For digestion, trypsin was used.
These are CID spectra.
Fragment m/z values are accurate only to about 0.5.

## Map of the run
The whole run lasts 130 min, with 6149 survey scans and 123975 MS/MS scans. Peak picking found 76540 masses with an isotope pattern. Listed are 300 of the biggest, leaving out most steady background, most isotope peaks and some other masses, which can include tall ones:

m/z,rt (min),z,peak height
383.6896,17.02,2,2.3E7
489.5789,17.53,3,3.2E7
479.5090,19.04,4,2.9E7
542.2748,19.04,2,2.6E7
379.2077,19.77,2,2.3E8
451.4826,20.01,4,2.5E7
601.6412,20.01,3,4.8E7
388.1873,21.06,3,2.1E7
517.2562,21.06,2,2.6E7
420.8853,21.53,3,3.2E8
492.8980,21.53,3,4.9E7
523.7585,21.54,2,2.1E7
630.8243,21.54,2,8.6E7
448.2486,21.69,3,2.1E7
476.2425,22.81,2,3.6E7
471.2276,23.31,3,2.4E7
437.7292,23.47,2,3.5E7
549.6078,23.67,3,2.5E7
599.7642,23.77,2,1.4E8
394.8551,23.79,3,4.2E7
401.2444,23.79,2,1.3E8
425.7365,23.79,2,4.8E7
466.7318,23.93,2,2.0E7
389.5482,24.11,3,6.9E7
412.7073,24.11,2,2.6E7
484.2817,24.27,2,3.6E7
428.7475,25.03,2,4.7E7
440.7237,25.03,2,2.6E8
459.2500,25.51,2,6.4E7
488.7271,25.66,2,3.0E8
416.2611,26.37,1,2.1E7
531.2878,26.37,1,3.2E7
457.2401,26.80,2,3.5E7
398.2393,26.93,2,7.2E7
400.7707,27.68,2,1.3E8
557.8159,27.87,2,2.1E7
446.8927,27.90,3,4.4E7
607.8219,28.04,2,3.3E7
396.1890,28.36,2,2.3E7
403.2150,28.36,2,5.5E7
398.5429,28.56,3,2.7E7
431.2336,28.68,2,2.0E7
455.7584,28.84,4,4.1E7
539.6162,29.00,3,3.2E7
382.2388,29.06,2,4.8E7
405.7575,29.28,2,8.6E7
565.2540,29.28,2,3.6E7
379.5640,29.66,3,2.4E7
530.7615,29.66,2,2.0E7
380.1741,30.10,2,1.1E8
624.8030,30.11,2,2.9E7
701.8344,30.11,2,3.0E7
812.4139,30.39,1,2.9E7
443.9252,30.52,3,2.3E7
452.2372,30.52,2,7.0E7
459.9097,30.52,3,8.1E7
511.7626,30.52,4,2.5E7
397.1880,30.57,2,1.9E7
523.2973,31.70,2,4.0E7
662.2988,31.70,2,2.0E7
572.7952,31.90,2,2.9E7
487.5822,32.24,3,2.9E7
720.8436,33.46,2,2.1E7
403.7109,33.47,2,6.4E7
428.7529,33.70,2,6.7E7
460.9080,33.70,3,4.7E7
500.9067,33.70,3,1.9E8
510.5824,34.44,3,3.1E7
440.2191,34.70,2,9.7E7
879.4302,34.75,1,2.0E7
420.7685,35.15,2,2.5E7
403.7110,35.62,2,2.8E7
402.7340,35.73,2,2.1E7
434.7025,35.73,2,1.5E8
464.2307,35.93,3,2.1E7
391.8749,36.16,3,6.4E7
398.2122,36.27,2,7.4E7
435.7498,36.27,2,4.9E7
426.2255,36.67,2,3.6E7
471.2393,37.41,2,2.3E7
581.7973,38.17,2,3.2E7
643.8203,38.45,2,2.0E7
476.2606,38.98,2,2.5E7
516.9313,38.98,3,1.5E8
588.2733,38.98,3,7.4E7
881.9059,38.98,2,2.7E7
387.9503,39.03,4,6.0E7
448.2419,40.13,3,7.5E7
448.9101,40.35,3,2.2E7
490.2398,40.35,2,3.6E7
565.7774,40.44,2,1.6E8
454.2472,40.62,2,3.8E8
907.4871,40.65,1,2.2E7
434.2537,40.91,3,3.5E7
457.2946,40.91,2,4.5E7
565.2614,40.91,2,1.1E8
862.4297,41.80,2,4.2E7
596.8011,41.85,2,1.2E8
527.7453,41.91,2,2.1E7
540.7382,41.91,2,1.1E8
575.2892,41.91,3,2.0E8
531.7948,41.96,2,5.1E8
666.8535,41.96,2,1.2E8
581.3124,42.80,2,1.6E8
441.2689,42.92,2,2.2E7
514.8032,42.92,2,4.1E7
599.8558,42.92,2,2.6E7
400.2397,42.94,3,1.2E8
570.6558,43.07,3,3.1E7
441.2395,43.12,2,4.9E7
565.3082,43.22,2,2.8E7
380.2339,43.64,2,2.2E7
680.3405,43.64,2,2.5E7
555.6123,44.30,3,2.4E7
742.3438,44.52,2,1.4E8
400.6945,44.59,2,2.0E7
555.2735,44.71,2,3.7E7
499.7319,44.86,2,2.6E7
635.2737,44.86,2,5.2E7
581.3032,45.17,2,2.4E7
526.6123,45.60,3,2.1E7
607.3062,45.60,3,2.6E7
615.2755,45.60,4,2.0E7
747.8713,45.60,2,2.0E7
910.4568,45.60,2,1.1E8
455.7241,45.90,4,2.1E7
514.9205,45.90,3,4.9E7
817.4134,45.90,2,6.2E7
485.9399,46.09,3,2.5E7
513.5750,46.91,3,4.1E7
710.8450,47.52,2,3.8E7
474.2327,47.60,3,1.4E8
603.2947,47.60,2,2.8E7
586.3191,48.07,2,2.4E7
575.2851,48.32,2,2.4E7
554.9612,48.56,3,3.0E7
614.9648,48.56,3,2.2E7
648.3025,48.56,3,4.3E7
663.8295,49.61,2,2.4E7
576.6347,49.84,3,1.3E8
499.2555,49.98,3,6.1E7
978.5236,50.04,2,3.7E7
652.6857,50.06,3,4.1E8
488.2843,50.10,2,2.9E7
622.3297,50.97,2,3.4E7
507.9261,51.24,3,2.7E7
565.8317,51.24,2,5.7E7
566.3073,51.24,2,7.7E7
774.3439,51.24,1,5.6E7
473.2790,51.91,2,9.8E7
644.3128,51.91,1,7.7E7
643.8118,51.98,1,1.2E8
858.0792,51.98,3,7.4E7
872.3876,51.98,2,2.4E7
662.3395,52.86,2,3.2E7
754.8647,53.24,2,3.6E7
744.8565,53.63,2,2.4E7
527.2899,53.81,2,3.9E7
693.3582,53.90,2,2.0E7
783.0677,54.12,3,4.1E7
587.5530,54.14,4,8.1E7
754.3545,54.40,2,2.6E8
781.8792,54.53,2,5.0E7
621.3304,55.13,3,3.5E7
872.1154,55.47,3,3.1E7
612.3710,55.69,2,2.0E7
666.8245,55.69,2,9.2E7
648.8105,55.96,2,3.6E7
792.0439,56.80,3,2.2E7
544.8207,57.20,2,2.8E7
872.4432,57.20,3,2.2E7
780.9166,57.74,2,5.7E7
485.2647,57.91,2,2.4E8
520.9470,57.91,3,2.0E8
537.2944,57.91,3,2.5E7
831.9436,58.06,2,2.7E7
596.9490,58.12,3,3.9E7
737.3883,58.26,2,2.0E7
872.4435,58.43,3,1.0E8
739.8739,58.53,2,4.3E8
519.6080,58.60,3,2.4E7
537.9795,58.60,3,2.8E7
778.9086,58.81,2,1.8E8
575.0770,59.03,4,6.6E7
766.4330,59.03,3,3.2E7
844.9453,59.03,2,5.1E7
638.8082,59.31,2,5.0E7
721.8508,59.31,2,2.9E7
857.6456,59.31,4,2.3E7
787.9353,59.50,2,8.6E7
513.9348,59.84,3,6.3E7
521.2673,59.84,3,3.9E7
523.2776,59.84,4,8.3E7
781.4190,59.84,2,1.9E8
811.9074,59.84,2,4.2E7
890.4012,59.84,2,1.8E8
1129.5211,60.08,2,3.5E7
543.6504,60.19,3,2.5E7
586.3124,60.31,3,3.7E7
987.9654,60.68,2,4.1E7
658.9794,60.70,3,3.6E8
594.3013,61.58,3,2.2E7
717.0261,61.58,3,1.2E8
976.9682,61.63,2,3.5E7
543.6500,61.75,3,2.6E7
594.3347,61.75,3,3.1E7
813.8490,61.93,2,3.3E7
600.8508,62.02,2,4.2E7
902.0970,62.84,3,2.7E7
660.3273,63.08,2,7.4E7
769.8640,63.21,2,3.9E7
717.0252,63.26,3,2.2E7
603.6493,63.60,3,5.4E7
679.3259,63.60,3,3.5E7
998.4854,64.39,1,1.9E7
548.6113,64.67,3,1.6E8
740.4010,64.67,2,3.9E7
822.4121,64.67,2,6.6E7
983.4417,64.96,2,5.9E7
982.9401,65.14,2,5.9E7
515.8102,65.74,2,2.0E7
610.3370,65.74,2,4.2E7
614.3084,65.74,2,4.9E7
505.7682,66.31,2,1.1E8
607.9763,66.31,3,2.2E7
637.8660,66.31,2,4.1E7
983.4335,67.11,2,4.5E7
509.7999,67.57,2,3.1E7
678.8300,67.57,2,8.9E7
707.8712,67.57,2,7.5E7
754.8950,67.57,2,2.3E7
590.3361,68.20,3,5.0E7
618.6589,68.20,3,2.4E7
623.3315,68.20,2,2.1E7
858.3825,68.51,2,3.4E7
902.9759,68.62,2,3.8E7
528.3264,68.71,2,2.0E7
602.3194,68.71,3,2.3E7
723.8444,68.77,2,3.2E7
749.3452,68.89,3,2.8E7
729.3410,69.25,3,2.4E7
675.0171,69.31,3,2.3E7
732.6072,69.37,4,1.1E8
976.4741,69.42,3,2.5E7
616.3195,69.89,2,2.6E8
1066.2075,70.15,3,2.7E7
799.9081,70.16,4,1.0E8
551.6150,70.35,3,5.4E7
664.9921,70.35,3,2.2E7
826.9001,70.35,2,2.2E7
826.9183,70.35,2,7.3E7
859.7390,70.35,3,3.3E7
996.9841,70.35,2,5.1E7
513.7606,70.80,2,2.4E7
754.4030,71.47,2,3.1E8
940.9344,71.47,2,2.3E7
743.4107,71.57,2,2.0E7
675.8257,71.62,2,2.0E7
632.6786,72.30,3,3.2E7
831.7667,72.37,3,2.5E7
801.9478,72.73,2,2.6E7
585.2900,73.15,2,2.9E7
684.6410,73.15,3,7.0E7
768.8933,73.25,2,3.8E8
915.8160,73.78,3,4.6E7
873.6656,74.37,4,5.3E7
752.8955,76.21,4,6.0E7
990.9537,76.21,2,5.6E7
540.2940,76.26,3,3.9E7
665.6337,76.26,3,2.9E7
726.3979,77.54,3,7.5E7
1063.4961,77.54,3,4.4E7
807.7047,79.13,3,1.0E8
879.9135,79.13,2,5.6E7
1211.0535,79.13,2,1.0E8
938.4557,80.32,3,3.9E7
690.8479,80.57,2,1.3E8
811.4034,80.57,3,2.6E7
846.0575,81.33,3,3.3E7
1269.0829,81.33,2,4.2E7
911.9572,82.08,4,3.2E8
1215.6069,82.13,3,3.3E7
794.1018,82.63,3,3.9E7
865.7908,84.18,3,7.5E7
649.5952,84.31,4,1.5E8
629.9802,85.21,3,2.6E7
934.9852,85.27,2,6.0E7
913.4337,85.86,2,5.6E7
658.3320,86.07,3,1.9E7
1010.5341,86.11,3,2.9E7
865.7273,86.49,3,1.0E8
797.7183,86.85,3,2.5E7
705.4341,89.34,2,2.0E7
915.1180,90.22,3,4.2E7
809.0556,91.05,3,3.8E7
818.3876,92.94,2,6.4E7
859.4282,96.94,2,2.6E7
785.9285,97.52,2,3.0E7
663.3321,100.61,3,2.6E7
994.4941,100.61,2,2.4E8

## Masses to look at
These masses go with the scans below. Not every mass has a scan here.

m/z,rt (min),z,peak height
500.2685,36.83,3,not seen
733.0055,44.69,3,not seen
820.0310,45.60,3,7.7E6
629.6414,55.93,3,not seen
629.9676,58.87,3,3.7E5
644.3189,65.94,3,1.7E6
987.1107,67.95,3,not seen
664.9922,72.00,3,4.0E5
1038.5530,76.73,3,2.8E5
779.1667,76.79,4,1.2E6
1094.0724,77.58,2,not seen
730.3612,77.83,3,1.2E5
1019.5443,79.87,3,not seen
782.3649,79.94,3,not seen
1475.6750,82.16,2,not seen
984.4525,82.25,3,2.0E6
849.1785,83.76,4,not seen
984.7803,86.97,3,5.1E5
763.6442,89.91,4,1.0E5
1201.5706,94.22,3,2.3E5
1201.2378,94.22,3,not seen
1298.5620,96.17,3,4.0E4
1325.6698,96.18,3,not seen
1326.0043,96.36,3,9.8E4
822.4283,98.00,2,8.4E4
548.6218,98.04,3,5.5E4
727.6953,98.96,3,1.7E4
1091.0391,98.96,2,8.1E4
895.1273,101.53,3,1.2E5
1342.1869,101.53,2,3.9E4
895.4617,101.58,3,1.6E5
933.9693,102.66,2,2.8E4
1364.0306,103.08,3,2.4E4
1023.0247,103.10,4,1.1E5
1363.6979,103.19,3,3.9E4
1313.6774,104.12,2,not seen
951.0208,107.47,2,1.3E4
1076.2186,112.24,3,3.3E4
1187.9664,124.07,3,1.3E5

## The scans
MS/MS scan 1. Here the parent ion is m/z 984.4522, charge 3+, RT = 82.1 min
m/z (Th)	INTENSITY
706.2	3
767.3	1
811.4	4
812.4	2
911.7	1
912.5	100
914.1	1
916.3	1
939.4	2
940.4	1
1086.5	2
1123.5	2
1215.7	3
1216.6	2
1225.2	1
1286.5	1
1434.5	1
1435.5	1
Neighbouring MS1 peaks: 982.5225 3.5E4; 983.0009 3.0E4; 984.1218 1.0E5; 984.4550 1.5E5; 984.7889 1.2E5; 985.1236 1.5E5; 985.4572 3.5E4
Explained peaks:
811.4	y7
939.4	y8 +Q
1086.5	y9 +F
1123.5	y20²⁺
706.2	b6
812.4	y7 iso1
940.4	y8 iso1
Top hit: C[Carbamidomethyl]C[Carbamidomethyl]AEANPPAC[Carbamidomethyl]YGTVLAEFQPLVEEPK picked at isotope +1
Confidence: 0.60

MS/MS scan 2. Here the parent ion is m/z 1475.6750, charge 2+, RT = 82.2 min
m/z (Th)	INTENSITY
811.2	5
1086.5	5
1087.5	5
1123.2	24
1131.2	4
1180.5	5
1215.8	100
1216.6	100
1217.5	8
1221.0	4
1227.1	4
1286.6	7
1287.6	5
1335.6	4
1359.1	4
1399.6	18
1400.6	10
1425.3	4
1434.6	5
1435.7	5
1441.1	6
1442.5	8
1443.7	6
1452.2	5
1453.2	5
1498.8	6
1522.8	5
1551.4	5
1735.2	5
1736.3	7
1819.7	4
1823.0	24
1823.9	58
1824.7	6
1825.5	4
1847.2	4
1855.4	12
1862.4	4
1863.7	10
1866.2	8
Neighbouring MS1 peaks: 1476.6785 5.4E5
Explained peaks:
811.2	y7
1086.5	y9 +FQ
1286.6	y11 +AE
1399.6	y12 +L
1498.8	y13 +V
1819.7	y16 +YGT
1123.2	y20²⁺
1215.8	y22²⁺ +AN
1131.2	b10
1452.2	b13 +YGT
1551.4	b14 +V
1287.6	y11 iso1
1400.6	y12 iso1
1453.2	b13 iso1
Top hit: C[Carbamidomethyl]C[Carbamidomethyl]AEANPPAC[Carbamidomethyl]YGTVLAEFQPLVEEPK
Confidence: 0.90

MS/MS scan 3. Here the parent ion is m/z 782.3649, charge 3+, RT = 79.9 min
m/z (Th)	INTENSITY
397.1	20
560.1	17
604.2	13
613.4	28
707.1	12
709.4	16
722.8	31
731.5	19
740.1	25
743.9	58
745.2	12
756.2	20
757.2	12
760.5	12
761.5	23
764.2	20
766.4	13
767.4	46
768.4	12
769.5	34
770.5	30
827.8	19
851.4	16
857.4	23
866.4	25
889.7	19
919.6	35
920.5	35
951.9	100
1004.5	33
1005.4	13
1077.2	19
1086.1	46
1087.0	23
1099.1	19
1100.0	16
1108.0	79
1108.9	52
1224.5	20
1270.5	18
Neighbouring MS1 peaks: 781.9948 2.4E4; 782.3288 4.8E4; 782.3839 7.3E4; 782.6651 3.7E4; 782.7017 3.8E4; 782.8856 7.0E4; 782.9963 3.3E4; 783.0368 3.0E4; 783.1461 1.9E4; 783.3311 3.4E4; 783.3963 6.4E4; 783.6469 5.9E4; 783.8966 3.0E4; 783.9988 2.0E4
Explained peaks:
604.2	y5
767.4	y6 +Y
866.4	y7 +V
764.2	b6
740.1	b12²⁺
1086.1	b18²⁺
731.5	b12-H2O²⁺
1077.2	b18-H2O²⁺
768.4	y6 iso1
Top hit: EFKDEDWNMGNIVYTLTNR
Confidence: 0.80

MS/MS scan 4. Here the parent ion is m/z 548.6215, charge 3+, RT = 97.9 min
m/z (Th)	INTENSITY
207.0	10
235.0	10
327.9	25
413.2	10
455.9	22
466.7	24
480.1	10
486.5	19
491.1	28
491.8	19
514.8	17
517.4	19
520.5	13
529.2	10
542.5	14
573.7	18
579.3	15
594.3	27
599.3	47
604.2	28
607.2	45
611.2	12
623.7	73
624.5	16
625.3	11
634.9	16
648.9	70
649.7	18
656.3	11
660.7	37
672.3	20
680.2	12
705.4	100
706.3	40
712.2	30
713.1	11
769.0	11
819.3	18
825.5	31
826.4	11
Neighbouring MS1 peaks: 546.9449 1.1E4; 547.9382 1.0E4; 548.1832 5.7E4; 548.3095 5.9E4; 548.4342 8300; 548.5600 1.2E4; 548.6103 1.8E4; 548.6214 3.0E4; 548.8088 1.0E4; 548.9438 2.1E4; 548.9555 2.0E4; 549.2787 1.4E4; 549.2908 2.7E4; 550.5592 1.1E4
Explained peaks:
480.1	y4
611.2	y5 +M
712.2	y6 +T
825.5	y7 +L
413.2	y7²⁺
660.7	y11²⁺
672.3	b6
819.3	b7 +F
466.7	b8²⁺ +L
517.4	b9²⁺ +T
656.3	b11²⁺ +MF
594.3	y5-NH3
713.1	y6 iso1
826.4	y7 iso1
Top hit: PINFTVFLTMFGEK
Confidence: 0.99

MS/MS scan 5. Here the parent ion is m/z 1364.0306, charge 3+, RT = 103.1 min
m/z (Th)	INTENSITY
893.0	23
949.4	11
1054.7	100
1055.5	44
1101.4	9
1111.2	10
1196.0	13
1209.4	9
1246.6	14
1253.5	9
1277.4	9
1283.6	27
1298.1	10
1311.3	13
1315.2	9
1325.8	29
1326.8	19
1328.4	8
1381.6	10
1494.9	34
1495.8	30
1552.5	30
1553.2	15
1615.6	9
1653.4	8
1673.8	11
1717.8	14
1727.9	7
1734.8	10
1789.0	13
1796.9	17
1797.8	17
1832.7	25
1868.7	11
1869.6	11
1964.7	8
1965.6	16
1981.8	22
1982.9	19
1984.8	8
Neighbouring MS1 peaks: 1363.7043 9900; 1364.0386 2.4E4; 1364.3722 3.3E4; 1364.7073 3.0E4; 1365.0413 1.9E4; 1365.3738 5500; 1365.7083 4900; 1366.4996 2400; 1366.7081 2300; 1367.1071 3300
Explained peaks:
1727.9	y13
893.0	y14²⁺ +G
949.4	y15²⁺ +L
1054.7	y17²⁺ +PL
1111.2	y18²⁺ +I
1196.0	y20²⁺ +GL
1246.6	y21²⁺ +T
1325.8	y23²⁺ +GT
1494.9	y26²⁺ +PLQ
1552.5	y27²⁺ +D
1673.8	y29²⁺ +NQ
1796.9	y31²⁺ +C[Carbamidomethyl]S
1832.7	y32²⁺ +A
1101.4	b10
1311.3	b12 +PL
1868.7	b18
1981.8	b19 +I
1869.6	b18 iso1
1982.9	b19 iso1
Top hit: LQIAAC[Carbamidomethyl]SNQDPLQGTTGLIPLLGIDVWEHAYYLQYK picked at isotope +1
Confidence: 0.80

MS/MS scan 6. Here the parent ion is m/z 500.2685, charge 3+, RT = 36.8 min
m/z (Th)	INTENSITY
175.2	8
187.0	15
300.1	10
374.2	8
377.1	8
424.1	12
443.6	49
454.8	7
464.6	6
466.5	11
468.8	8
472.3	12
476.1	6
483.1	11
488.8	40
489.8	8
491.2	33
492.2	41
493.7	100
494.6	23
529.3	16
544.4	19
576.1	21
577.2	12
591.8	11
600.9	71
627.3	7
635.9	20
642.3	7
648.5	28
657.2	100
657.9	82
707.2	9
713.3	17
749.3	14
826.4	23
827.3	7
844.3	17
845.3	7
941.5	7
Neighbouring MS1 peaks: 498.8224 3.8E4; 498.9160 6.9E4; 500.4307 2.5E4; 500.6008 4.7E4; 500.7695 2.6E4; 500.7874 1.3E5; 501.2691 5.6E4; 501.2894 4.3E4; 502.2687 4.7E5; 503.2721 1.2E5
Explained peaks: nothing assigned
Top hit: no confident match

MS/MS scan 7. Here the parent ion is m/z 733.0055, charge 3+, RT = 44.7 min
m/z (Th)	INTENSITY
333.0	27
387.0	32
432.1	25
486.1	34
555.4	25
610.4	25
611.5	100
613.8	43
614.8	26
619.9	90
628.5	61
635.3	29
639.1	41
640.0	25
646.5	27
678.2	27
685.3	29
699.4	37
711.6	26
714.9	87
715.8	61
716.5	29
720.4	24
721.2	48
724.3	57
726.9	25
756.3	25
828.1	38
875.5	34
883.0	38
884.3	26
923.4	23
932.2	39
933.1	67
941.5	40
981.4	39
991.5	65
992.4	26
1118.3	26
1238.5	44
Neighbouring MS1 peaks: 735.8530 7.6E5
Explained peaks:
333.0	y3 +GTR
432.1	y4 +V
628.5	y6 +PV
685.3	y7 +G
646.5	y12²⁺
699.4	b12²⁺
756.3	b13²⁺ +N
883.0	b16²⁺ +GPV
932.2	b17²⁺ +V
923.4	b17-H2O²⁺
610.4	b11-H2O²⁺ or y6-H2O
726.9	p-H2O³⁺
Top hit: NMVHPNVIC[Carbamidomethyl]DGC[Carbamidomethyl]NGPVVGTR picked at isotope +1
Confidence: 0.50
Next best: N[Deamidated]MVHPNVIC[Carbamidomethyl]DGC[Carbamidomethyl]NGPVVGTR - 0.15; NMVHPN[Deamidated]VIC[Carbamidomethyl]DGC[Carbamidomethyl]NGPVVGTR - 0.10; NMVHPNVIC[Carbamidomethyl]DGC[Carbamidomethyl]N[Deamidated]GPVVGTR - 0.05

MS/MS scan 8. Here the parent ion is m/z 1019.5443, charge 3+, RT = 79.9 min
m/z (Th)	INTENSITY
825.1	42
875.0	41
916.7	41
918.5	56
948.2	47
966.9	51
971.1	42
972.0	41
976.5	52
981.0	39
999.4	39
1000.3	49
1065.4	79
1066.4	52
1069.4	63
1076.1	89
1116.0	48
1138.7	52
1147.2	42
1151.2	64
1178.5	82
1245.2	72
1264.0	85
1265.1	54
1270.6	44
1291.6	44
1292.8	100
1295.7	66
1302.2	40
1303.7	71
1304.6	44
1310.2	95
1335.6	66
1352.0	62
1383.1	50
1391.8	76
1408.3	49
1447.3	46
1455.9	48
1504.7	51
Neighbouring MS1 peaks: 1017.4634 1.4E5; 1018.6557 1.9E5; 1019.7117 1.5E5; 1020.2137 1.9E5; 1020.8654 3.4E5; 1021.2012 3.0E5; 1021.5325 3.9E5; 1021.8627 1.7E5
Explained peaks:
918.5	y7
1065.4	y8 +F
1178.5	y9 +L
1291.6	y10 +I
1504.7	y13 +GGV
966.9	y17²⁺
1352.0	y24²⁺
1408.3	y25²⁺ +L
1138.7	b21²⁺
1310.2	b24²⁺ +ETL
1391.8	b25²⁺ +Y
1455.9	b26²⁺ +Q
1066.4	y8 iso1
Top hit: QLLLTADDRVNPCIGGVILFHETLYQK
Confidence: 0.99

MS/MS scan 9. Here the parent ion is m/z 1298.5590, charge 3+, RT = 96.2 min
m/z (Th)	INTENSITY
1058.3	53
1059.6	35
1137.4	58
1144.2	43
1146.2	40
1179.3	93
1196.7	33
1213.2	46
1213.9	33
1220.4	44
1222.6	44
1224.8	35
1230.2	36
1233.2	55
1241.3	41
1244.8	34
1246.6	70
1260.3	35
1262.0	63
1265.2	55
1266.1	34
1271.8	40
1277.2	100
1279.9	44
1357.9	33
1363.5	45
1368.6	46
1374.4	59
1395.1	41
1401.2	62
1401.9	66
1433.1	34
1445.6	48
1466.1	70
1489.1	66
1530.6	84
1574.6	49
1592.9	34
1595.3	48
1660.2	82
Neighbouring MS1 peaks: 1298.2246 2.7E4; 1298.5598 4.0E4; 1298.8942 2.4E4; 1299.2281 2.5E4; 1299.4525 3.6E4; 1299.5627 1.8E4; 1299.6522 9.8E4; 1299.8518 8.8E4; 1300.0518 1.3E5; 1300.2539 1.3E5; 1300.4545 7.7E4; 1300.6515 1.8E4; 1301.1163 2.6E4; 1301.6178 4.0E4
Explained peaks:
1592.9	y12
1401.2	y21²⁺
1466.1	y22²⁺ +E
1530.6	y23²⁺ +E
1279.9	b20²⁺
Top hit: VEEAFEEEEFHEVQEYFEEEEFHEVEEFIR picked at isotope +1
Confidence: 0.35
Next best: VEEAFEEEEFHEVQ[Deamidated]EYFEEEEFHEVEEFIR - 0.20

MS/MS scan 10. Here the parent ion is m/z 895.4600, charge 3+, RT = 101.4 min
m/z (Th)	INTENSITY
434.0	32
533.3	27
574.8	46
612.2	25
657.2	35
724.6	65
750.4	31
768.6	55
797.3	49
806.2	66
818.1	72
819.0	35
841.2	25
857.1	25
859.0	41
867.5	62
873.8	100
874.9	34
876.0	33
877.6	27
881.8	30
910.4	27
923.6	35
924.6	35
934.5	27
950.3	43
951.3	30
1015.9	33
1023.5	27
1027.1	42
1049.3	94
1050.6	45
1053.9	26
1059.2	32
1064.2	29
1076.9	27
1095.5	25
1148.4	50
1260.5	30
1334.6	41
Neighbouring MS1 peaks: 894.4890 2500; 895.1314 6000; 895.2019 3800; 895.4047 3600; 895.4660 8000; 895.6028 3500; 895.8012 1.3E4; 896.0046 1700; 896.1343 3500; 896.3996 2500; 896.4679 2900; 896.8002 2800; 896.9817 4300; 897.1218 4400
Explained peaks:
434.0	y3 +TWK
533.3	y4 +V
797.3	y6 +TY
910.4	y7 +L
1023.5	y8 +I
1334.6	y11 +PVD
724.6	y12²⁺ +N
768.6	y13²⁺ +S
818.1	y14²⁺ +V
867.5	y15²⁺ +V
923.6	y16²⁺ +I
1260.5	y22²⁺
950.3	b8
1049.3	b9 +V
1148.4	b10 +V
951.3	b8 iso1
Top hit: YSPDC[Carbamidomethyl]TIIVVSNPVDILTYVTWK picked at isotope +1
Confidence: 0.90

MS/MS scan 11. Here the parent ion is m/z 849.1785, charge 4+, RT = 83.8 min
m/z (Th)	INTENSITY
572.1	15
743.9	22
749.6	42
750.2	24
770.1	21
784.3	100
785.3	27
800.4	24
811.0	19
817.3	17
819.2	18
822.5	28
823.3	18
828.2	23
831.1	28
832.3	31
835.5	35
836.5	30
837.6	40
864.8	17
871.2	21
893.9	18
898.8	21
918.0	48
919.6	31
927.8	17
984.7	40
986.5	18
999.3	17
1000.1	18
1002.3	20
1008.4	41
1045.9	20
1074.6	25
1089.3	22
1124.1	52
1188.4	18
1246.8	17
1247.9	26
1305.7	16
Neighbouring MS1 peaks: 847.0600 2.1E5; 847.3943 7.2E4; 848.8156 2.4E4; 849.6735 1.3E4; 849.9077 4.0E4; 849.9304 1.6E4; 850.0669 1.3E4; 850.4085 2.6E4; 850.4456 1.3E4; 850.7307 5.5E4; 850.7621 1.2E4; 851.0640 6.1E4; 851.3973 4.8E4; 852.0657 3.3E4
Explained peaks:
572.1	y4
784.3	y6 +PD
984.7	y8 +TV
927.8	y15²⁺
919.6	y23³⁺
822.5	b8
1074.6	b19²⁺
1124.1	b20²⁺ +V
1305.7	b23²⁺ +YTV
1246.8	y10 or b12-NH3
785.3	y6 iso1
Top hit: RVPDGLPSALEQLYLEHNN[Deamidated]VYTVPDSYFR
Confidence: 0.20
Next best: RVPDGLPSALEQLYLEHN[Deamidated]NVYTVPDSYFR - 0.15

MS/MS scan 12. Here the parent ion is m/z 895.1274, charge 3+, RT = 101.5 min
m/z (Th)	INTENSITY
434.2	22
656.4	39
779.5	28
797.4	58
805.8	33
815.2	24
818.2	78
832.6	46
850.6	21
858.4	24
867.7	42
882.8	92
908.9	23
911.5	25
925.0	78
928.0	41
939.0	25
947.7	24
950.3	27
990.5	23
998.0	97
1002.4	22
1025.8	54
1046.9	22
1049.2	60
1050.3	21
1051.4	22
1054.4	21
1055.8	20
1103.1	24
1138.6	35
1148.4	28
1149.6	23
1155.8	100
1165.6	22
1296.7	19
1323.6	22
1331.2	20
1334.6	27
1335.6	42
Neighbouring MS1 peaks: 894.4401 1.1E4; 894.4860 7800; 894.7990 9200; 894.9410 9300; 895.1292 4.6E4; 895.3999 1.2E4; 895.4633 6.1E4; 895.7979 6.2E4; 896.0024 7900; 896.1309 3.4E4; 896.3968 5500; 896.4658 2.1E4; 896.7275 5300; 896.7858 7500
Explained peaks:
434.2	y3 +TWK
797.4	y6 +TYV
1138.6	y9 +DIL
1334.6	y11 +PV
818.2	y14²⁺ +VSN
867.7	y15²⁺ +V
950.3	b8
1049.2	b9 +V
1148.4	b10 +V
858.4	y15-H2O²⁺
1050.3	b9 iso1
1149.6	b10 iso1
Top hit: YSPDC[Carbamidomethyl]TIIVVSNPVDILTYVTWK
Confidence: 0.90

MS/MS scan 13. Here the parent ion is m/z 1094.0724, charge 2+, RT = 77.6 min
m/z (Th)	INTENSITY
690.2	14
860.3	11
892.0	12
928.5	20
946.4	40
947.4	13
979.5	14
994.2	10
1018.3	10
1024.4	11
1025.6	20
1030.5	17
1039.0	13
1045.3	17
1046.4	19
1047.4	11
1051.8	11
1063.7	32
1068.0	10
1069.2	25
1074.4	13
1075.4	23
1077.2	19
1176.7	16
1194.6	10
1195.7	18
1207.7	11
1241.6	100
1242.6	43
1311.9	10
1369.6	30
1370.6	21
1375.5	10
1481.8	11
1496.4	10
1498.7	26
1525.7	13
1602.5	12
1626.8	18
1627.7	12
Explained peaks:
1045.3	y10
1241.6	y12 +PV
1369.6	y13 +Q
1498.7	y14 +E
1626.8	y15 +Q
979.5	y18²⁺ +FAL
1525.7	b15
928.5	y9-H2O or b9-H2O
946.4	y9 or b9
1242.6	y12 iso1
1370.6	y13 iso1
1627.7	y15 iso1
Top hit: ASAFALQEQPVVNAVIDDATK
Confidence: 0.90

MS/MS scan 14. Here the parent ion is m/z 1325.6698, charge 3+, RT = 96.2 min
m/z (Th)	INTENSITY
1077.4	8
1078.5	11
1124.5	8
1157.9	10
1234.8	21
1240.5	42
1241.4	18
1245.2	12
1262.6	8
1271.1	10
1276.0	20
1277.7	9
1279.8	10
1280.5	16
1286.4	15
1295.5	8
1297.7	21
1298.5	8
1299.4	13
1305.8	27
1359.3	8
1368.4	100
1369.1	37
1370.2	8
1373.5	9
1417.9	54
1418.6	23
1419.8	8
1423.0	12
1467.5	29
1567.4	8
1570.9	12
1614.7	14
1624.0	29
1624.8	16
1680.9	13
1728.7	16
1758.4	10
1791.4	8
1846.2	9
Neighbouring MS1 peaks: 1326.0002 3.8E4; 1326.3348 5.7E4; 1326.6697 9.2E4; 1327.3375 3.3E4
Explained peaks:
1077.4	y9
1305.8	y11 +DL
1418.6	y12 +I
1614.7	y14 +PV
1728.7	y16 +GG
1234.8	y22²⁺
1368.4	y25²⁺ +GPI
1417.9	y26²⁺ +V
1467.5	y27²⁺ +V
1624.0	y30²⁺ +PSE
1680.9	y31²⁺ +N
1846.2	y35²⁺
1240.5	b13
1359.3	y25-H2O²⁺
1280.5	b14-NH3
1241.4	b13 iso1
Top hit: NAVGSVSNPSEVVGPITC[Carbamidomethyl]IDSYGGPVIDLPLEYTEVVK
Confidence: 0.90

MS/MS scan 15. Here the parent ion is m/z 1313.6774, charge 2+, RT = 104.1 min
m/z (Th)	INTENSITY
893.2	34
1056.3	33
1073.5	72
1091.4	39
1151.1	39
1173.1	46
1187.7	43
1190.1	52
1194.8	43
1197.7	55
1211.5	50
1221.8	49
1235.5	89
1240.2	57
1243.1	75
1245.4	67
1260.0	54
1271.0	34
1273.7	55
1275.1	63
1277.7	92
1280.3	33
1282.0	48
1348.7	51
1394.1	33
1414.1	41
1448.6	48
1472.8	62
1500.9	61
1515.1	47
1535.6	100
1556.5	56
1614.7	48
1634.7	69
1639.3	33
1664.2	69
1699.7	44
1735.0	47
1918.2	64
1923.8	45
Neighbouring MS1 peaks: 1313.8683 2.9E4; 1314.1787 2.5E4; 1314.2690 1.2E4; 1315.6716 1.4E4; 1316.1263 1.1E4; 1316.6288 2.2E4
Explained peaks:
1448.6	y12
1535.6	y13 +S
1634.7	y14 +V
893.2	b8
1091.4	b10 +VV
Top hit: YSPDCTIIVVSNPVDILTYVTWK
Confidence: 0.60

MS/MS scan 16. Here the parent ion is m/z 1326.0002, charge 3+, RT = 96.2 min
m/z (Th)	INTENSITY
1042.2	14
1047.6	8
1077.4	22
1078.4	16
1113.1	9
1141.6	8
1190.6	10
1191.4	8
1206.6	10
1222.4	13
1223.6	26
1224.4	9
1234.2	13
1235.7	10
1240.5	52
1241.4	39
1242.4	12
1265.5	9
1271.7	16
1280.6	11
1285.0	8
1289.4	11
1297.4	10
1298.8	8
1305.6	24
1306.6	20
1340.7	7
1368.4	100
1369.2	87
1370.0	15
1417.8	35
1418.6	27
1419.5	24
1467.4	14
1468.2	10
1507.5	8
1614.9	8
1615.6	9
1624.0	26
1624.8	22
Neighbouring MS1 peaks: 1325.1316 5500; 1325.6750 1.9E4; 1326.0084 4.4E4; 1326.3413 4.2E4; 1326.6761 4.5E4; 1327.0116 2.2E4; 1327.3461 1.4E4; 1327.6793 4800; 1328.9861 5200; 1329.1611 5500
Explained peaks:
1077.4	y9
1190.6	y10 +L
1305.6	y11 +D
1418.6	y12 +I
1614.9	y14 +PV
1047.6	y19²⁺
1368.4	y25²⁺
1417.8	y26²⁺ +V
1467.4	y27²⁺ +V
1624.0	y30²⁺ +PSE
1141.6	b12
1240.5	b13 +V
1297.4	b14 +G
1507.5	b16 +PI
1042.2	b11 or b21²⁺
1078.4	y9 iso1
1191.4	y10 iso1
1241.4	b13 iso1
1306.6	y11 iso1
1419.5	y12 iso1
Top hit: NAVGSVSNPSEVVGPITC[Carbamidomethyl]IDSYGGPVIDLPLEYTEVVK picked at isotope +1
Confidence: 0.75
Next best: N[Deamidated]AVGSVSNPSEVVGPITC[Carbamidomethyl]IDSYGGPVIDLPLEYTEVVK - 0.05

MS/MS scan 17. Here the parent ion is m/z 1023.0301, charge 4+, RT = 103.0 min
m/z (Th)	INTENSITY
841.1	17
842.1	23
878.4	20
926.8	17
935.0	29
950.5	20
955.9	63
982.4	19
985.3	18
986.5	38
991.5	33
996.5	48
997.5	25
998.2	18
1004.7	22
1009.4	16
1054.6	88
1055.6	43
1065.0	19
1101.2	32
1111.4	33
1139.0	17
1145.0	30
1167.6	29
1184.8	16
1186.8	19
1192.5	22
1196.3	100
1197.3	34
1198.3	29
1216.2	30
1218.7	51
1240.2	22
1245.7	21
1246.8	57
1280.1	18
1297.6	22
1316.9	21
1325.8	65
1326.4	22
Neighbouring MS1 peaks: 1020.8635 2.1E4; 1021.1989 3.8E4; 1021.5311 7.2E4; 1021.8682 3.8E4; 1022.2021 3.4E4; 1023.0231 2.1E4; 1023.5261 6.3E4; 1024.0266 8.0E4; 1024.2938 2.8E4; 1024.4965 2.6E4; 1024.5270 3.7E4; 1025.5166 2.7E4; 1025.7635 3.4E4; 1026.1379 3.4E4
Explained peaks:
1054.6	y17²⁺
1111.4	y18²⁺ +I
1167.6	y19²⁺ +L
1196.3	y20²⁺ +G
1246.8	y21²⁺ +T
1325.8	y23²⁺ +GT
986.5	b9
1101.2	b10 +D
935.0	b18²⁺
991.5	b19²⁺ +I
Top hit: LQIAAC[Carbamidomethyl]SNQDPLQGTTGLIPLLGIDVWEHAYYLQYK
Confidence: 0.90

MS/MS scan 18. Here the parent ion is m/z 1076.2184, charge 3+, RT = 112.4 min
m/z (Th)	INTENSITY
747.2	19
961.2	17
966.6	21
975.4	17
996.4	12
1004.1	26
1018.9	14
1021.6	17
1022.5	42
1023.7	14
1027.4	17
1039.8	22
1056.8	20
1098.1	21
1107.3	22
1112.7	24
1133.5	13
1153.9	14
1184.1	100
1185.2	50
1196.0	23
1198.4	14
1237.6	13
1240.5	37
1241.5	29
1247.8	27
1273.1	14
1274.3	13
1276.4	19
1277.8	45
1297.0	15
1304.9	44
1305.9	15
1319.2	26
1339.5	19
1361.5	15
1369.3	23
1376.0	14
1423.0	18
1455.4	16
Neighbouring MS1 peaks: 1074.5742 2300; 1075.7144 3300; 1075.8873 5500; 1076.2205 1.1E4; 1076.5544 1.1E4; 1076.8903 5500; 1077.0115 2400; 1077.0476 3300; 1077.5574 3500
Explained peaks:
1098.1	y19²⁺
1184.1	y21²⁺ +GD
1240.5	y22²⁺ +L
1276.4	y23²⁺ +A
1304.9	y24²⁺ +G
1004.1	y27³⁺ +IC[Carbamidomethyl]Q
Top hit: TDIC[Carbamidomethyl]QGALGDC[Carbamidomethyl]WLLAAIASLTLNETILHR picked at isotope +1
Confidence: 0.55

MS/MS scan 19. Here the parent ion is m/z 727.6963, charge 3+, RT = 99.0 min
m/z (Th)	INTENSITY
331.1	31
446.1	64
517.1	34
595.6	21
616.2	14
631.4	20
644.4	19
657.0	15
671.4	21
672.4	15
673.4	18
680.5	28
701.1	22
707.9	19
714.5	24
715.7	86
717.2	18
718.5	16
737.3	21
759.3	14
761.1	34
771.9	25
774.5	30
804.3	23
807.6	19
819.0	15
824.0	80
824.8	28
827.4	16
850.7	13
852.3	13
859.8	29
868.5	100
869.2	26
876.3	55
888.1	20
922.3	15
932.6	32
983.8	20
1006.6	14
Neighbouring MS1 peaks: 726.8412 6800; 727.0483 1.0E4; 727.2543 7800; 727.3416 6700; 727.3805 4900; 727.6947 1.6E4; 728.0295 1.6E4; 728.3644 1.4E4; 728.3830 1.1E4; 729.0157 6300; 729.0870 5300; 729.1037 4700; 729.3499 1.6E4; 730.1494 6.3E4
Explained peaks:
331.1	y3 +PSK
446.1	y4 +D
517.1	y5 +A
616.2	y6 +V
804.3	y8 +TS
876.3	y17²⁺
868.5	b16²⁺
774.5	b14-H2O²⁺
824.0	b15-H2O²⁺
Top hit: NWEGLESLYATLTSVADPSK
Confidence: 0.90

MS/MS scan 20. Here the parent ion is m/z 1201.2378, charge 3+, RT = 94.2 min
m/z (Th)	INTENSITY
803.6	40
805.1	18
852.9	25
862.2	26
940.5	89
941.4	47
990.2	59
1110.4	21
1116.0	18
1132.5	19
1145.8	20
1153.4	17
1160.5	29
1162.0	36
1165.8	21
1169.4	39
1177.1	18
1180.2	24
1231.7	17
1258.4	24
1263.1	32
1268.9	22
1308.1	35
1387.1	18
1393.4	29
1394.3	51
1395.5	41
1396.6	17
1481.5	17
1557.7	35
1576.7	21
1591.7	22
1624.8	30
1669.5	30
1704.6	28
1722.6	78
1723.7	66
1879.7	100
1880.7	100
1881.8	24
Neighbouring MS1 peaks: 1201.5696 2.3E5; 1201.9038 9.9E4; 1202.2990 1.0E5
Explained peaks:
1394.3	y11
1481.5	y12 +S
1669.5	y14 +ST
1879.7	y16 +PI
940.5	y16²⁺
990.2	y17²⁺ +V
1132.5	y20²⁺ +LTA
1722.6	b15
862.2	b15²⁺
1153.4	b21²⁺
1704.6	b15-H2O
852.9	b15-H2O²⁺
1395.5	y11 iso1
1723.7	b15 iso1
1880.7	y16 iso1
Top hit: EGREFDYVINDLTAVPISTSPEEDSTWDFLR
Confidence: 0.60

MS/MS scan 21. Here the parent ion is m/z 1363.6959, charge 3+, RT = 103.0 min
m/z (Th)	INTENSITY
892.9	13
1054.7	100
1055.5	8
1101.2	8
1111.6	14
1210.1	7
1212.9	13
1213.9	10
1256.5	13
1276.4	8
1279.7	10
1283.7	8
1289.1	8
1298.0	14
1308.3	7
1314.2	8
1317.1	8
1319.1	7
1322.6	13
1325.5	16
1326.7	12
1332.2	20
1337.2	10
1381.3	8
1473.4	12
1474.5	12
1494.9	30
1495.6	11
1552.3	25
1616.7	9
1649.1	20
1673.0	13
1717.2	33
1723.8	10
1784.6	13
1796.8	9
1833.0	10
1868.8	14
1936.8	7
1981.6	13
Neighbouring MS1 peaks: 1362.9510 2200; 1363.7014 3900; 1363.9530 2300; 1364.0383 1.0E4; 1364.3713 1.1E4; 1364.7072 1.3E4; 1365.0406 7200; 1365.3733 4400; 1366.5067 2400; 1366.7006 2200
Same neutral mass as scan 17, at another charge and at about the same time. Recurring here: scan 17's b10, y17²⁺ and y23²⁺.
Explained peaks:
1784.6	y14
892.9	y14²⁺
1054.7	y17²⁺ +PLL
1325.5	y23²⁺
1494.9	y26²⁺ +PLQ
1552.3	y27²⁺ +D
1616.7	y28²⁺ +Q
1673.0	y29²⁺ +N
1717.2	y30²⁺ +S
1796.8	y31²⁺ +C[Carbamidomethyl]
1101.2	b10
1868.8	b18
1981.6	b19 +I
Top hit: LQIAAC[Carbamidomethyl]SNQDPLQGTTGLIPLLGIDVWEHAYYLQYK
Confidence: 0.90

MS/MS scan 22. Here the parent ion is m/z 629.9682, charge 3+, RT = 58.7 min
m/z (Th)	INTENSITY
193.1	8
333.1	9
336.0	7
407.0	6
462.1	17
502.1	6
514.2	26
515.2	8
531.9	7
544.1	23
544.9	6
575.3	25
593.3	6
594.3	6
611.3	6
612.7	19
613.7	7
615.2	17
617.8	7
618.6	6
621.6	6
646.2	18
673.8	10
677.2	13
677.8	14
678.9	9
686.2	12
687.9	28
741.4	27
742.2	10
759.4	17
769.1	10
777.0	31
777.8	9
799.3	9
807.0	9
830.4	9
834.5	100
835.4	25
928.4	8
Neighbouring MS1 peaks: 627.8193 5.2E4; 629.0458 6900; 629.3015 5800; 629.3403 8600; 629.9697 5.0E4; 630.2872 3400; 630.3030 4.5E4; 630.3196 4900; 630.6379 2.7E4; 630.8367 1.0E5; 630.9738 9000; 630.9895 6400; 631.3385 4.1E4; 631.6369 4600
Explained peaks:
514.2	y4
612.7	y9²⁺
677.8	y10²⁺ +E
741.4	y11²⁺ +Q
777.0	y12²⁺ +A
834.5	y13²⁺ +N[Deamidated]
336.0	b3 +GYN[Deamidated]
407.0	b4 +A
687.9	b11²⁺
646.2	b6-H2O
193.1	a2
515.2	y4 iso1
Top hit: GYN[Deamidated]AQEYYDRIPELR
Confidence: 0.90

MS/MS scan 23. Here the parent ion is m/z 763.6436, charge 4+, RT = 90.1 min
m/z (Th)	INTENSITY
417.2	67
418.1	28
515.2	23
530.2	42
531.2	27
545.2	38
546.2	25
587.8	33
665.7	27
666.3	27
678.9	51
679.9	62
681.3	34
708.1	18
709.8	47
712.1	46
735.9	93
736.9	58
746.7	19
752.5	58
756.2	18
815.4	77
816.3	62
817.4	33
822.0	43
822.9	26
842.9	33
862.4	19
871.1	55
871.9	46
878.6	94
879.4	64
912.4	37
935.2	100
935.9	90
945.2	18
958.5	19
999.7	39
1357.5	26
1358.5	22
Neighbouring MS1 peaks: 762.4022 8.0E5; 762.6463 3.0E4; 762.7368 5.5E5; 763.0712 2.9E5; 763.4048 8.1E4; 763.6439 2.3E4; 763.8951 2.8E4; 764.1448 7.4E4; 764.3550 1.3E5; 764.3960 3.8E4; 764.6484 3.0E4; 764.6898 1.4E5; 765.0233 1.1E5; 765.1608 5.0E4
Explained peaks:
515.2	y5
587.8	y11²⁺
712.1	y13²⁺ +FT
842.9	y15²⁺ +YV
935.9	y17²⁺ +GE
815.4	b15²⁺
Top hit: LVIANALIEDEGEYVFTPDAYNVPLSAK
Confidence: 0.60

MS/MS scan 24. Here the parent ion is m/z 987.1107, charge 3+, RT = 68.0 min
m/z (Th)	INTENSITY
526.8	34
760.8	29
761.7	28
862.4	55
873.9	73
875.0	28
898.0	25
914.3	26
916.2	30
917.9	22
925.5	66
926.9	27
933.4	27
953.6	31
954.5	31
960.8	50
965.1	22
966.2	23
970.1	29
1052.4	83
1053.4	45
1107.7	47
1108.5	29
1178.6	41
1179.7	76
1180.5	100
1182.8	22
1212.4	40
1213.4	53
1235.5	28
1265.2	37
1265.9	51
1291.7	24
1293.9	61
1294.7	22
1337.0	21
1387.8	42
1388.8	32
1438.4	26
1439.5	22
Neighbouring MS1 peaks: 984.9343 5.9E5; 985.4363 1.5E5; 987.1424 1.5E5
Explained peaks:
933.4	y19²⁺
966.2	b9
898.0	b17²⁺
926.9	b18²⁺ +G
970.1	b19²⁺ +S
1265.9	b25²⁺
960.8	b19-H2O²⁺
1178.6	b24-H2O²⁺
Top hit: CDPSDVGEYQCIIANEGGSCACSARVALK
Confidence: 0.55

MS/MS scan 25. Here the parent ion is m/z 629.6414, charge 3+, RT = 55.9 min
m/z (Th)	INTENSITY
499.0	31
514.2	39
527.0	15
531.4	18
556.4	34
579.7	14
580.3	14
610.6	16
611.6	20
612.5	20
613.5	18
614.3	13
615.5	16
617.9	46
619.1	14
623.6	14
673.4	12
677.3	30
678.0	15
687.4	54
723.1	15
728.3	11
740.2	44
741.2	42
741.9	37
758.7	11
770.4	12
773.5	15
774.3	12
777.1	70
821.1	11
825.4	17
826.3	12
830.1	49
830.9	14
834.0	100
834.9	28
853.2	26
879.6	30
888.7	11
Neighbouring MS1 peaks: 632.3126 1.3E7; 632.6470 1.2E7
Compared with scan 22, this peptide measures about 0.98 Da lighter. Shared peaks include that scan's b11²⁺, y4, y10²⁺, y11²⁺, y12²⁺ and y13²⁺.
Explained peaks:
514.2	y4
531.4	y8²⁺
677.3	y10²⁺ +EY
741.9	y11²⁺ +Q
777.1	y12²⁺ +A
834.0	y13²⁺ +N
556.4	y13³⁺
687.4	b11²⁺
Top hit: GYNAQEYYDRIPELR
Confidence: 0.99

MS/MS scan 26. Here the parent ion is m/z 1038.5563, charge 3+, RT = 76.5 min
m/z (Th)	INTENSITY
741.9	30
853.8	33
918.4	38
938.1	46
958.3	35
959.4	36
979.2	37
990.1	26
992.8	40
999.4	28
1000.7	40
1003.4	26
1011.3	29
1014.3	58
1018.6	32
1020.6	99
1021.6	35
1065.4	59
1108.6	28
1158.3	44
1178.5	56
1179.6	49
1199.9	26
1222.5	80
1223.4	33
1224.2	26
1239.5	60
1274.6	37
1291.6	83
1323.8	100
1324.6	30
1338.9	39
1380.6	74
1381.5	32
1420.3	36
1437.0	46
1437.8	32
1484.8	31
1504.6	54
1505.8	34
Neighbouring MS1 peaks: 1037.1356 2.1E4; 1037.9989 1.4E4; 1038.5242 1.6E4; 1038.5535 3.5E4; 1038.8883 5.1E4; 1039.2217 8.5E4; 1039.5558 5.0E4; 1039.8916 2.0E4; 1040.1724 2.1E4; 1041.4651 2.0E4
Against scan 8, the neutral mass is about 57.04 Da heavier. The peaks in common include that scan's y7, y8, y9, y10 and y13. Shifted by that mass, divided by the ion's charge: that scan's b24²⁺ to 1338.9, b25²⁺ to 1420.3, y24²⁺ to 1380.6, y25²⁺ to 1437.0.
Explained peaks:
918.4	y7
1065.4	y8 +F
1178.5	y9 +L
1291.6	y10 +I
1504.6	y13 +GGV
938.1	y16²⁺ +PC[Carbamidomethyl]I
1323.8	y23²⁺
1380.6	y24²⁺ +L
1437.0	y25²⁺ +L
958.3	y25³⁺
1239.5	b11
1338.9	b24²⁺
1420.3	b25²⁺ +Y
1108.6	b10-NH3
1222.5	b11-NH3 or b22-H2O²⁺
1179.6	y9 iso1
Top hit: QLLLTADDRVNPC[Carbamidomethyl]IGGVILFHETLYQK
Confidence: 0.90

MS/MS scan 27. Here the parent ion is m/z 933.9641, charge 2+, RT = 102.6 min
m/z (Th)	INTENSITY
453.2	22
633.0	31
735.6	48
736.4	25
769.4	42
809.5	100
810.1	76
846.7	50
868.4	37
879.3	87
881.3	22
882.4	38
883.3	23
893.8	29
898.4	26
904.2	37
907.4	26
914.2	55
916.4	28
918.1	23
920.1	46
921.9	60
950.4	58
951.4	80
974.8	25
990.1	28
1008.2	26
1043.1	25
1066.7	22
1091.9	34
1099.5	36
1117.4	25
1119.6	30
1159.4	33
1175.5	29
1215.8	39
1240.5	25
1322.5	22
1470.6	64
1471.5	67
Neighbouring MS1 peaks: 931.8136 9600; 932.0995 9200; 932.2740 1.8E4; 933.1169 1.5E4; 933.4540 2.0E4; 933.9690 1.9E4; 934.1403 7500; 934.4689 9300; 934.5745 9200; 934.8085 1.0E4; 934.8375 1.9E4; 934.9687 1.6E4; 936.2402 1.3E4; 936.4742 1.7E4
Explained peaks:
633.0	y6
950.4	y9 +FAV
1470.6	y13
736.4	y13²⁺
809.5	y14²⁺ +F
769.4	b6
916.4	b7 +F
898.4	b7-H2O
1471.5	y13 iso1
Top hit: TFFPEFFFAVVAC[Carbamidomethyl]GVK picked at isotope +1
Confidence: 0.70

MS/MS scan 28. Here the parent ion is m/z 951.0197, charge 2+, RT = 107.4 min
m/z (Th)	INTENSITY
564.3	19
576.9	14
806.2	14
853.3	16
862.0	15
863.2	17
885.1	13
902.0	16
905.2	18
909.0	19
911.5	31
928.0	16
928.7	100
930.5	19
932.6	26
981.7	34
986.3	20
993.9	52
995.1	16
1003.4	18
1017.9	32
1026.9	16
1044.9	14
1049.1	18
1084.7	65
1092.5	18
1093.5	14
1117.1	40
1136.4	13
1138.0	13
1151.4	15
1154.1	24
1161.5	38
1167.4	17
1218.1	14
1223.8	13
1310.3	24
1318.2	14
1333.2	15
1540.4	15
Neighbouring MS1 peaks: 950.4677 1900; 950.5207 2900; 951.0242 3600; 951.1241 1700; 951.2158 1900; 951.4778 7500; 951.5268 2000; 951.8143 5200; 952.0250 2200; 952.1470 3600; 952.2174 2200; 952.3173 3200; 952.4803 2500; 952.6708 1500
Explained peaks: nothing assigned
Top hit: unassigned

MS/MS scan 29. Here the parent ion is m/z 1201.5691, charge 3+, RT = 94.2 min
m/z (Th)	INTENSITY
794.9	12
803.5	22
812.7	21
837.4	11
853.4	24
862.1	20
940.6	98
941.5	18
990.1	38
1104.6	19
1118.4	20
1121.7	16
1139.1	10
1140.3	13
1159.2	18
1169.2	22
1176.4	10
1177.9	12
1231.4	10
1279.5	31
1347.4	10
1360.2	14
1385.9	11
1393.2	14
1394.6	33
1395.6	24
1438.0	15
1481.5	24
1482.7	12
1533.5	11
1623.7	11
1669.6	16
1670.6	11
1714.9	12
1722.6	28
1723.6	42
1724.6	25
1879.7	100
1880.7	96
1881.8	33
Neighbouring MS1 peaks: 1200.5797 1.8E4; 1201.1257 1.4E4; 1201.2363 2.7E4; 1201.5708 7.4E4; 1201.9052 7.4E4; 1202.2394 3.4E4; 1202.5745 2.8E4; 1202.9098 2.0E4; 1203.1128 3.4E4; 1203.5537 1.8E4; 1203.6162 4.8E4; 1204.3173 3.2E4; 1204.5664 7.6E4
Explained peaks:
837.4	y6
1394.6	y11
1481.5	y12 +S
1669.6	y14 +ST
1879.7	y16 +PI
940.6	y16²⁺
990.1	y17²⁺ +V
1139.1	y29³⁺
1623.7	b14
812.7	b14²⁺
1722.6	b15 +V
862.1	b15²⁺
1104.6	b20²⁺
1279.5	y10-H2O
853.4	b15-NH3²⁺ or b15-H2O²⁺
1395.6	y11 iso1
1482.7	y12 iso1
1670.6	y14 iso1
1880.7	y16 iso1
Top hit: EGREFDYVINDLTAVPISTSPEEDSTWDFLR picked at isotope +1
Confidence: 0.35

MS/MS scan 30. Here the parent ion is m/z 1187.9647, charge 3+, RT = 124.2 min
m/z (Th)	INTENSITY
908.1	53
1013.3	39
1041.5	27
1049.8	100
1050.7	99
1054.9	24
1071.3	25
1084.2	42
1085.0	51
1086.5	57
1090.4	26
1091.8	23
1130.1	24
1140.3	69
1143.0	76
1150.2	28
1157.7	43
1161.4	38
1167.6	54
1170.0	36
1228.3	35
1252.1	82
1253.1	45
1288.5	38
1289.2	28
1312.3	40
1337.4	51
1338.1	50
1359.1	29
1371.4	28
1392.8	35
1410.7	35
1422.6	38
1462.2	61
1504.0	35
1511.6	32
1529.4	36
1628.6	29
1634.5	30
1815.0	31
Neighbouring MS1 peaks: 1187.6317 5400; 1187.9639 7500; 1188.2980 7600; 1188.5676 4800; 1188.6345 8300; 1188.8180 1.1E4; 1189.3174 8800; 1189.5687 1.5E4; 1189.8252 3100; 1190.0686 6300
Explained peaks:
1086.5	y21²⁺
1143.0	y22²⁺ +I
1288.5	y25²⁺ +AGY
1462.2	y28²⁺ +TFV
1511.6	y29²⁺ +V
1359.1	b26²⁺
1041.5	b10-NH3 or y20-H2O²⁺
Top hit: AEQLVVTFVAGYIAGVFC[Carbamidomethyl]AIVSHPADSVVSVLN[Deamidated]K
Confidence: 0.40
Next best: AEQLVVTFVAGYIAGVFC[Carbamidomethyl]AIVSHPADSVVSVLNK picked at isotope +1 - 0.10; AEQ[Deamidated]LVVTFVAGYIAGVFC[Carbamidomethyl]AIVSHPADSVVSVLNK - 0.10

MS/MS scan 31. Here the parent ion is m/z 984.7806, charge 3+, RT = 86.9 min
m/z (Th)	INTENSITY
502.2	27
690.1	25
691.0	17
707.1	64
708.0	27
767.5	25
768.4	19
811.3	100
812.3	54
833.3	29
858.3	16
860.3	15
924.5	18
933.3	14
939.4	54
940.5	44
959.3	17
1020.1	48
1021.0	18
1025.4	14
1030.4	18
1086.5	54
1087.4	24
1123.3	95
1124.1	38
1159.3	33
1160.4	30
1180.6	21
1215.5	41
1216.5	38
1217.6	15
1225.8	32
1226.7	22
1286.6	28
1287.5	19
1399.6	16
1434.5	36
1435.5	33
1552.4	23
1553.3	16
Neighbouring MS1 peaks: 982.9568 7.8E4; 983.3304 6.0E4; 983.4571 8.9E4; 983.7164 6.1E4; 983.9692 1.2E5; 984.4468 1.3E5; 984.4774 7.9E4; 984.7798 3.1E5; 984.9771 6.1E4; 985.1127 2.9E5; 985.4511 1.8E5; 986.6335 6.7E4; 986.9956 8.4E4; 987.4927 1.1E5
Explained peaks:
502.2	y4
811.3	y7 +PLV
939.4	y8 +Q
1086.5	y9 +F
1215.5	y10 +E
1286.6	y11 +A
1399.6	y12 +L
1123.3	y20²⁺
1180.6	y21²⁺ +N[Deamidated]
707.1	b6
1552.4	b14
833.3	b15²⁺ +L
933.3	b17²⁺ +AE
1225.8	b22²⁺
690.1	b6-NH3
924.5	b17-H2O²⁺
708.0	b6 iso1
812.3	y7 iso1
1087.4	y9 iso1
1216.5	y10 iso1
1287.5	y11 iso1
1553.3	b14 iso1
Top hit: C[Carbamidomethyl]C[Carbamidomethyl]AEAN[Deamidated]PPAC[Carbamidomethyl]YGTVLAEFQPLVEEPK picked at isotope +1
Confidence: 0.90

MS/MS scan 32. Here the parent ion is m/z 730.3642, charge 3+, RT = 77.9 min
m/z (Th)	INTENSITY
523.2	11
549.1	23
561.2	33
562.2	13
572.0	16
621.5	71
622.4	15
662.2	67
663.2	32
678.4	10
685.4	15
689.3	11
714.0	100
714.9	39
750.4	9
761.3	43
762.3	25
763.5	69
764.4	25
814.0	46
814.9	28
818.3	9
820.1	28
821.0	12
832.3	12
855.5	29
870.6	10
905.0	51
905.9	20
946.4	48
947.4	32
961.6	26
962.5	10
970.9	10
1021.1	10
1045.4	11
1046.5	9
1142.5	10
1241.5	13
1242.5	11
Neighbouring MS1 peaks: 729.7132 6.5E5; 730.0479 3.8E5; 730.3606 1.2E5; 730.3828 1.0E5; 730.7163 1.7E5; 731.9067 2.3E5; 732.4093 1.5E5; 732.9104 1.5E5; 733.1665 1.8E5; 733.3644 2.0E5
Explained peaks:
549.1	y5
662.2	y6 +I
761.3	y7 +V
832.3	y8 +A
946.4	y9 +N
1045.4	y10 +V
523.2	y10²⁺
1241.5	y12 +PV
621.5	y12²⁺
750.4	y14²⁺ +EQ[Deamidated]
814.0	y15²⁺ +Q
561.2	b6
689.3	b7 +Q
818.3	b8 +E
970.9	b19²⁺ or y18-H2O²⁺
562.2	b6 iso1
663.2	y6 iso1
762.3	y7 iso1
1046.5	y10 iso1
Top hit: ASAFALQEQ[Deamidated]PVVNAVIDDATK picked at isotope +1
Confidence: 0.70
Next best: ASAFALQ[Deamidated]EQPVVNAVIDDATK picked at isotope +1 - 0.05; ASAFALQ[Deamidated]EQ[Deamidated]PVVNAVIDDATK - 0.05

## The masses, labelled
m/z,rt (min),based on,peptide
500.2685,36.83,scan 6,unknown
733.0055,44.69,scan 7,NMVHPNVIC[Carbamidomethyl]DGC[Carbamidomethyl]NGPVVGTR picked at isotope +1 (only a guess)
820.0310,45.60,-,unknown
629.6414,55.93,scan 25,GYNAQEYYDRIPELR
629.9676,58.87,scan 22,GYN[Deamidated]AQEYYDRIPELR
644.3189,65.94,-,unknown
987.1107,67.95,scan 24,CDPSDVGEYQCIIANEGGSCACSARVALK (uncertain)
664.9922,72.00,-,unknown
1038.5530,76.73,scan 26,QLLLTADDRVNPC[Carbamidomethyl]IGGVILFHETLYQK
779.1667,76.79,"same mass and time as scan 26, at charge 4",QLLLTADDRVNPC[Carbamidomethyl]IGGVILFHETLYQK
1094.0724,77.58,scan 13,ASAFALQEQPVVNAVIDDATK
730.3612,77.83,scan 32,ASAFALQEQ[Deamidated]PVVNAVIDDATK picked at isotope +1 (uncertain)
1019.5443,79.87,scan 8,QLLLTADDRVNPCIGGVILFHETLYQK
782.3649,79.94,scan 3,EFKDEDWNMGNIVYTLTNR (uncertain)
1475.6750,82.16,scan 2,C[Carbamidomethyl]C[Carbamidomethyl]AEANPPAC[Carbamidomethyl]YGTVLAEFQPLVEEPK
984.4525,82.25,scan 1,C[Carbamidomethyl]C[Carbamidomethyl]AEANPPAC[Carbamidomethyl]YGTVLAEFQPLVEEPK picked at isotope +1 (uncertain)
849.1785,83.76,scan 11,RVPDGLPSALEQLYLEHNN[Deamidated]VYTVPDSYFR (only a guess)
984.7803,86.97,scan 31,C[Carbamidomethyl]C[Carbamidomethyl]AEAN[Deamidated]PPAC[Carbamidomethyl]YGTVLAEFQPLVEEPK picked at isotope +1
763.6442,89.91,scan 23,LVIANALIEDEGEYVFTPDAYNVPLSAK (uncertain)
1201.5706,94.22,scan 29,EGREFDYVINDLTAVPISTSPEEDSTWDFLR picked at isotope +1 (only a guess)
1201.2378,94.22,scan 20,EGREFDYVINDLTAVPISTSPEEDSTWDFLR (uncertain)
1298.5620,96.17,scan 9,VEEAFEEEEFHEVQEYFEEEEFHEVEEFIR picked at isotope +1 (only a guess)
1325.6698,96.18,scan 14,NAVGSVSNPSEVVGPITC[Carbamidomethyl]IDSYGGPVIDLPLEYTEVVK
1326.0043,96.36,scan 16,NAVGSVSNPSEVVGPITC[Carbamidomethyl]IDSYGGPVIDLPLEYTEVVK picked at isotope +1 (modification uncertain)
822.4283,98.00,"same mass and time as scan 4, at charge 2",PINFTVFLTMFGEK
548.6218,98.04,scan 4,PINFTVFLTMFGEK
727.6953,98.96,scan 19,NWEGLESLYATLTSVADPSK
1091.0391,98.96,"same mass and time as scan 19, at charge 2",NWEGLESLYATLTSVADPSK
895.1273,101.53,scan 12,YSPDC[Carbamidomethyl]TIIVVSNPVDILTYVTWK
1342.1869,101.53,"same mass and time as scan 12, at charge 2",YSPDC[Carbamidomethyl]TIIVVSNPVDILTYVTWK
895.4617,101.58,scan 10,YSPDC[Carbamidomethyl]TIIVVSNPVDILTYVTWK picked at isotope +1
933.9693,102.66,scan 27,TFFPEFFFAVVAC[Carbamidomethyl]GVK picked at isotope +1 (uncertain)
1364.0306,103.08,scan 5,LQIAAC[Carbamidomethyl]SNQDPLQGTTGLIPLLGIDVWEHAYYLQYK picked at isotope +1 (uncertain)
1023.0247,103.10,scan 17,LQIAAC[Carbamidomethyl]SNQDPLQGTTGLIPLLGIDVWEHAYYLQYK
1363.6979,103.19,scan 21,LQIAAC[Carbamidomethyl]SNQDPLQGTTGLIPLLGIDVWEHAYYLQYK
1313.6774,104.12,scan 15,YSPDCTIIVVSNPVDILTYVTWK (uncertain)
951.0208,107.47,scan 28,unknown
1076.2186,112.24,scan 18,TDIC[Carbamidomethyl]QGALGDC[Carbamidomethyl]WLLAAIASLTLNETILHR picked at isotope +1 (uncertain)
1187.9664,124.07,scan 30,AEQLVVTFVAGYIAGVFC[Carbamidomethyl]AIVSHPADSVVSVLN[Deamidated]K (only a guess)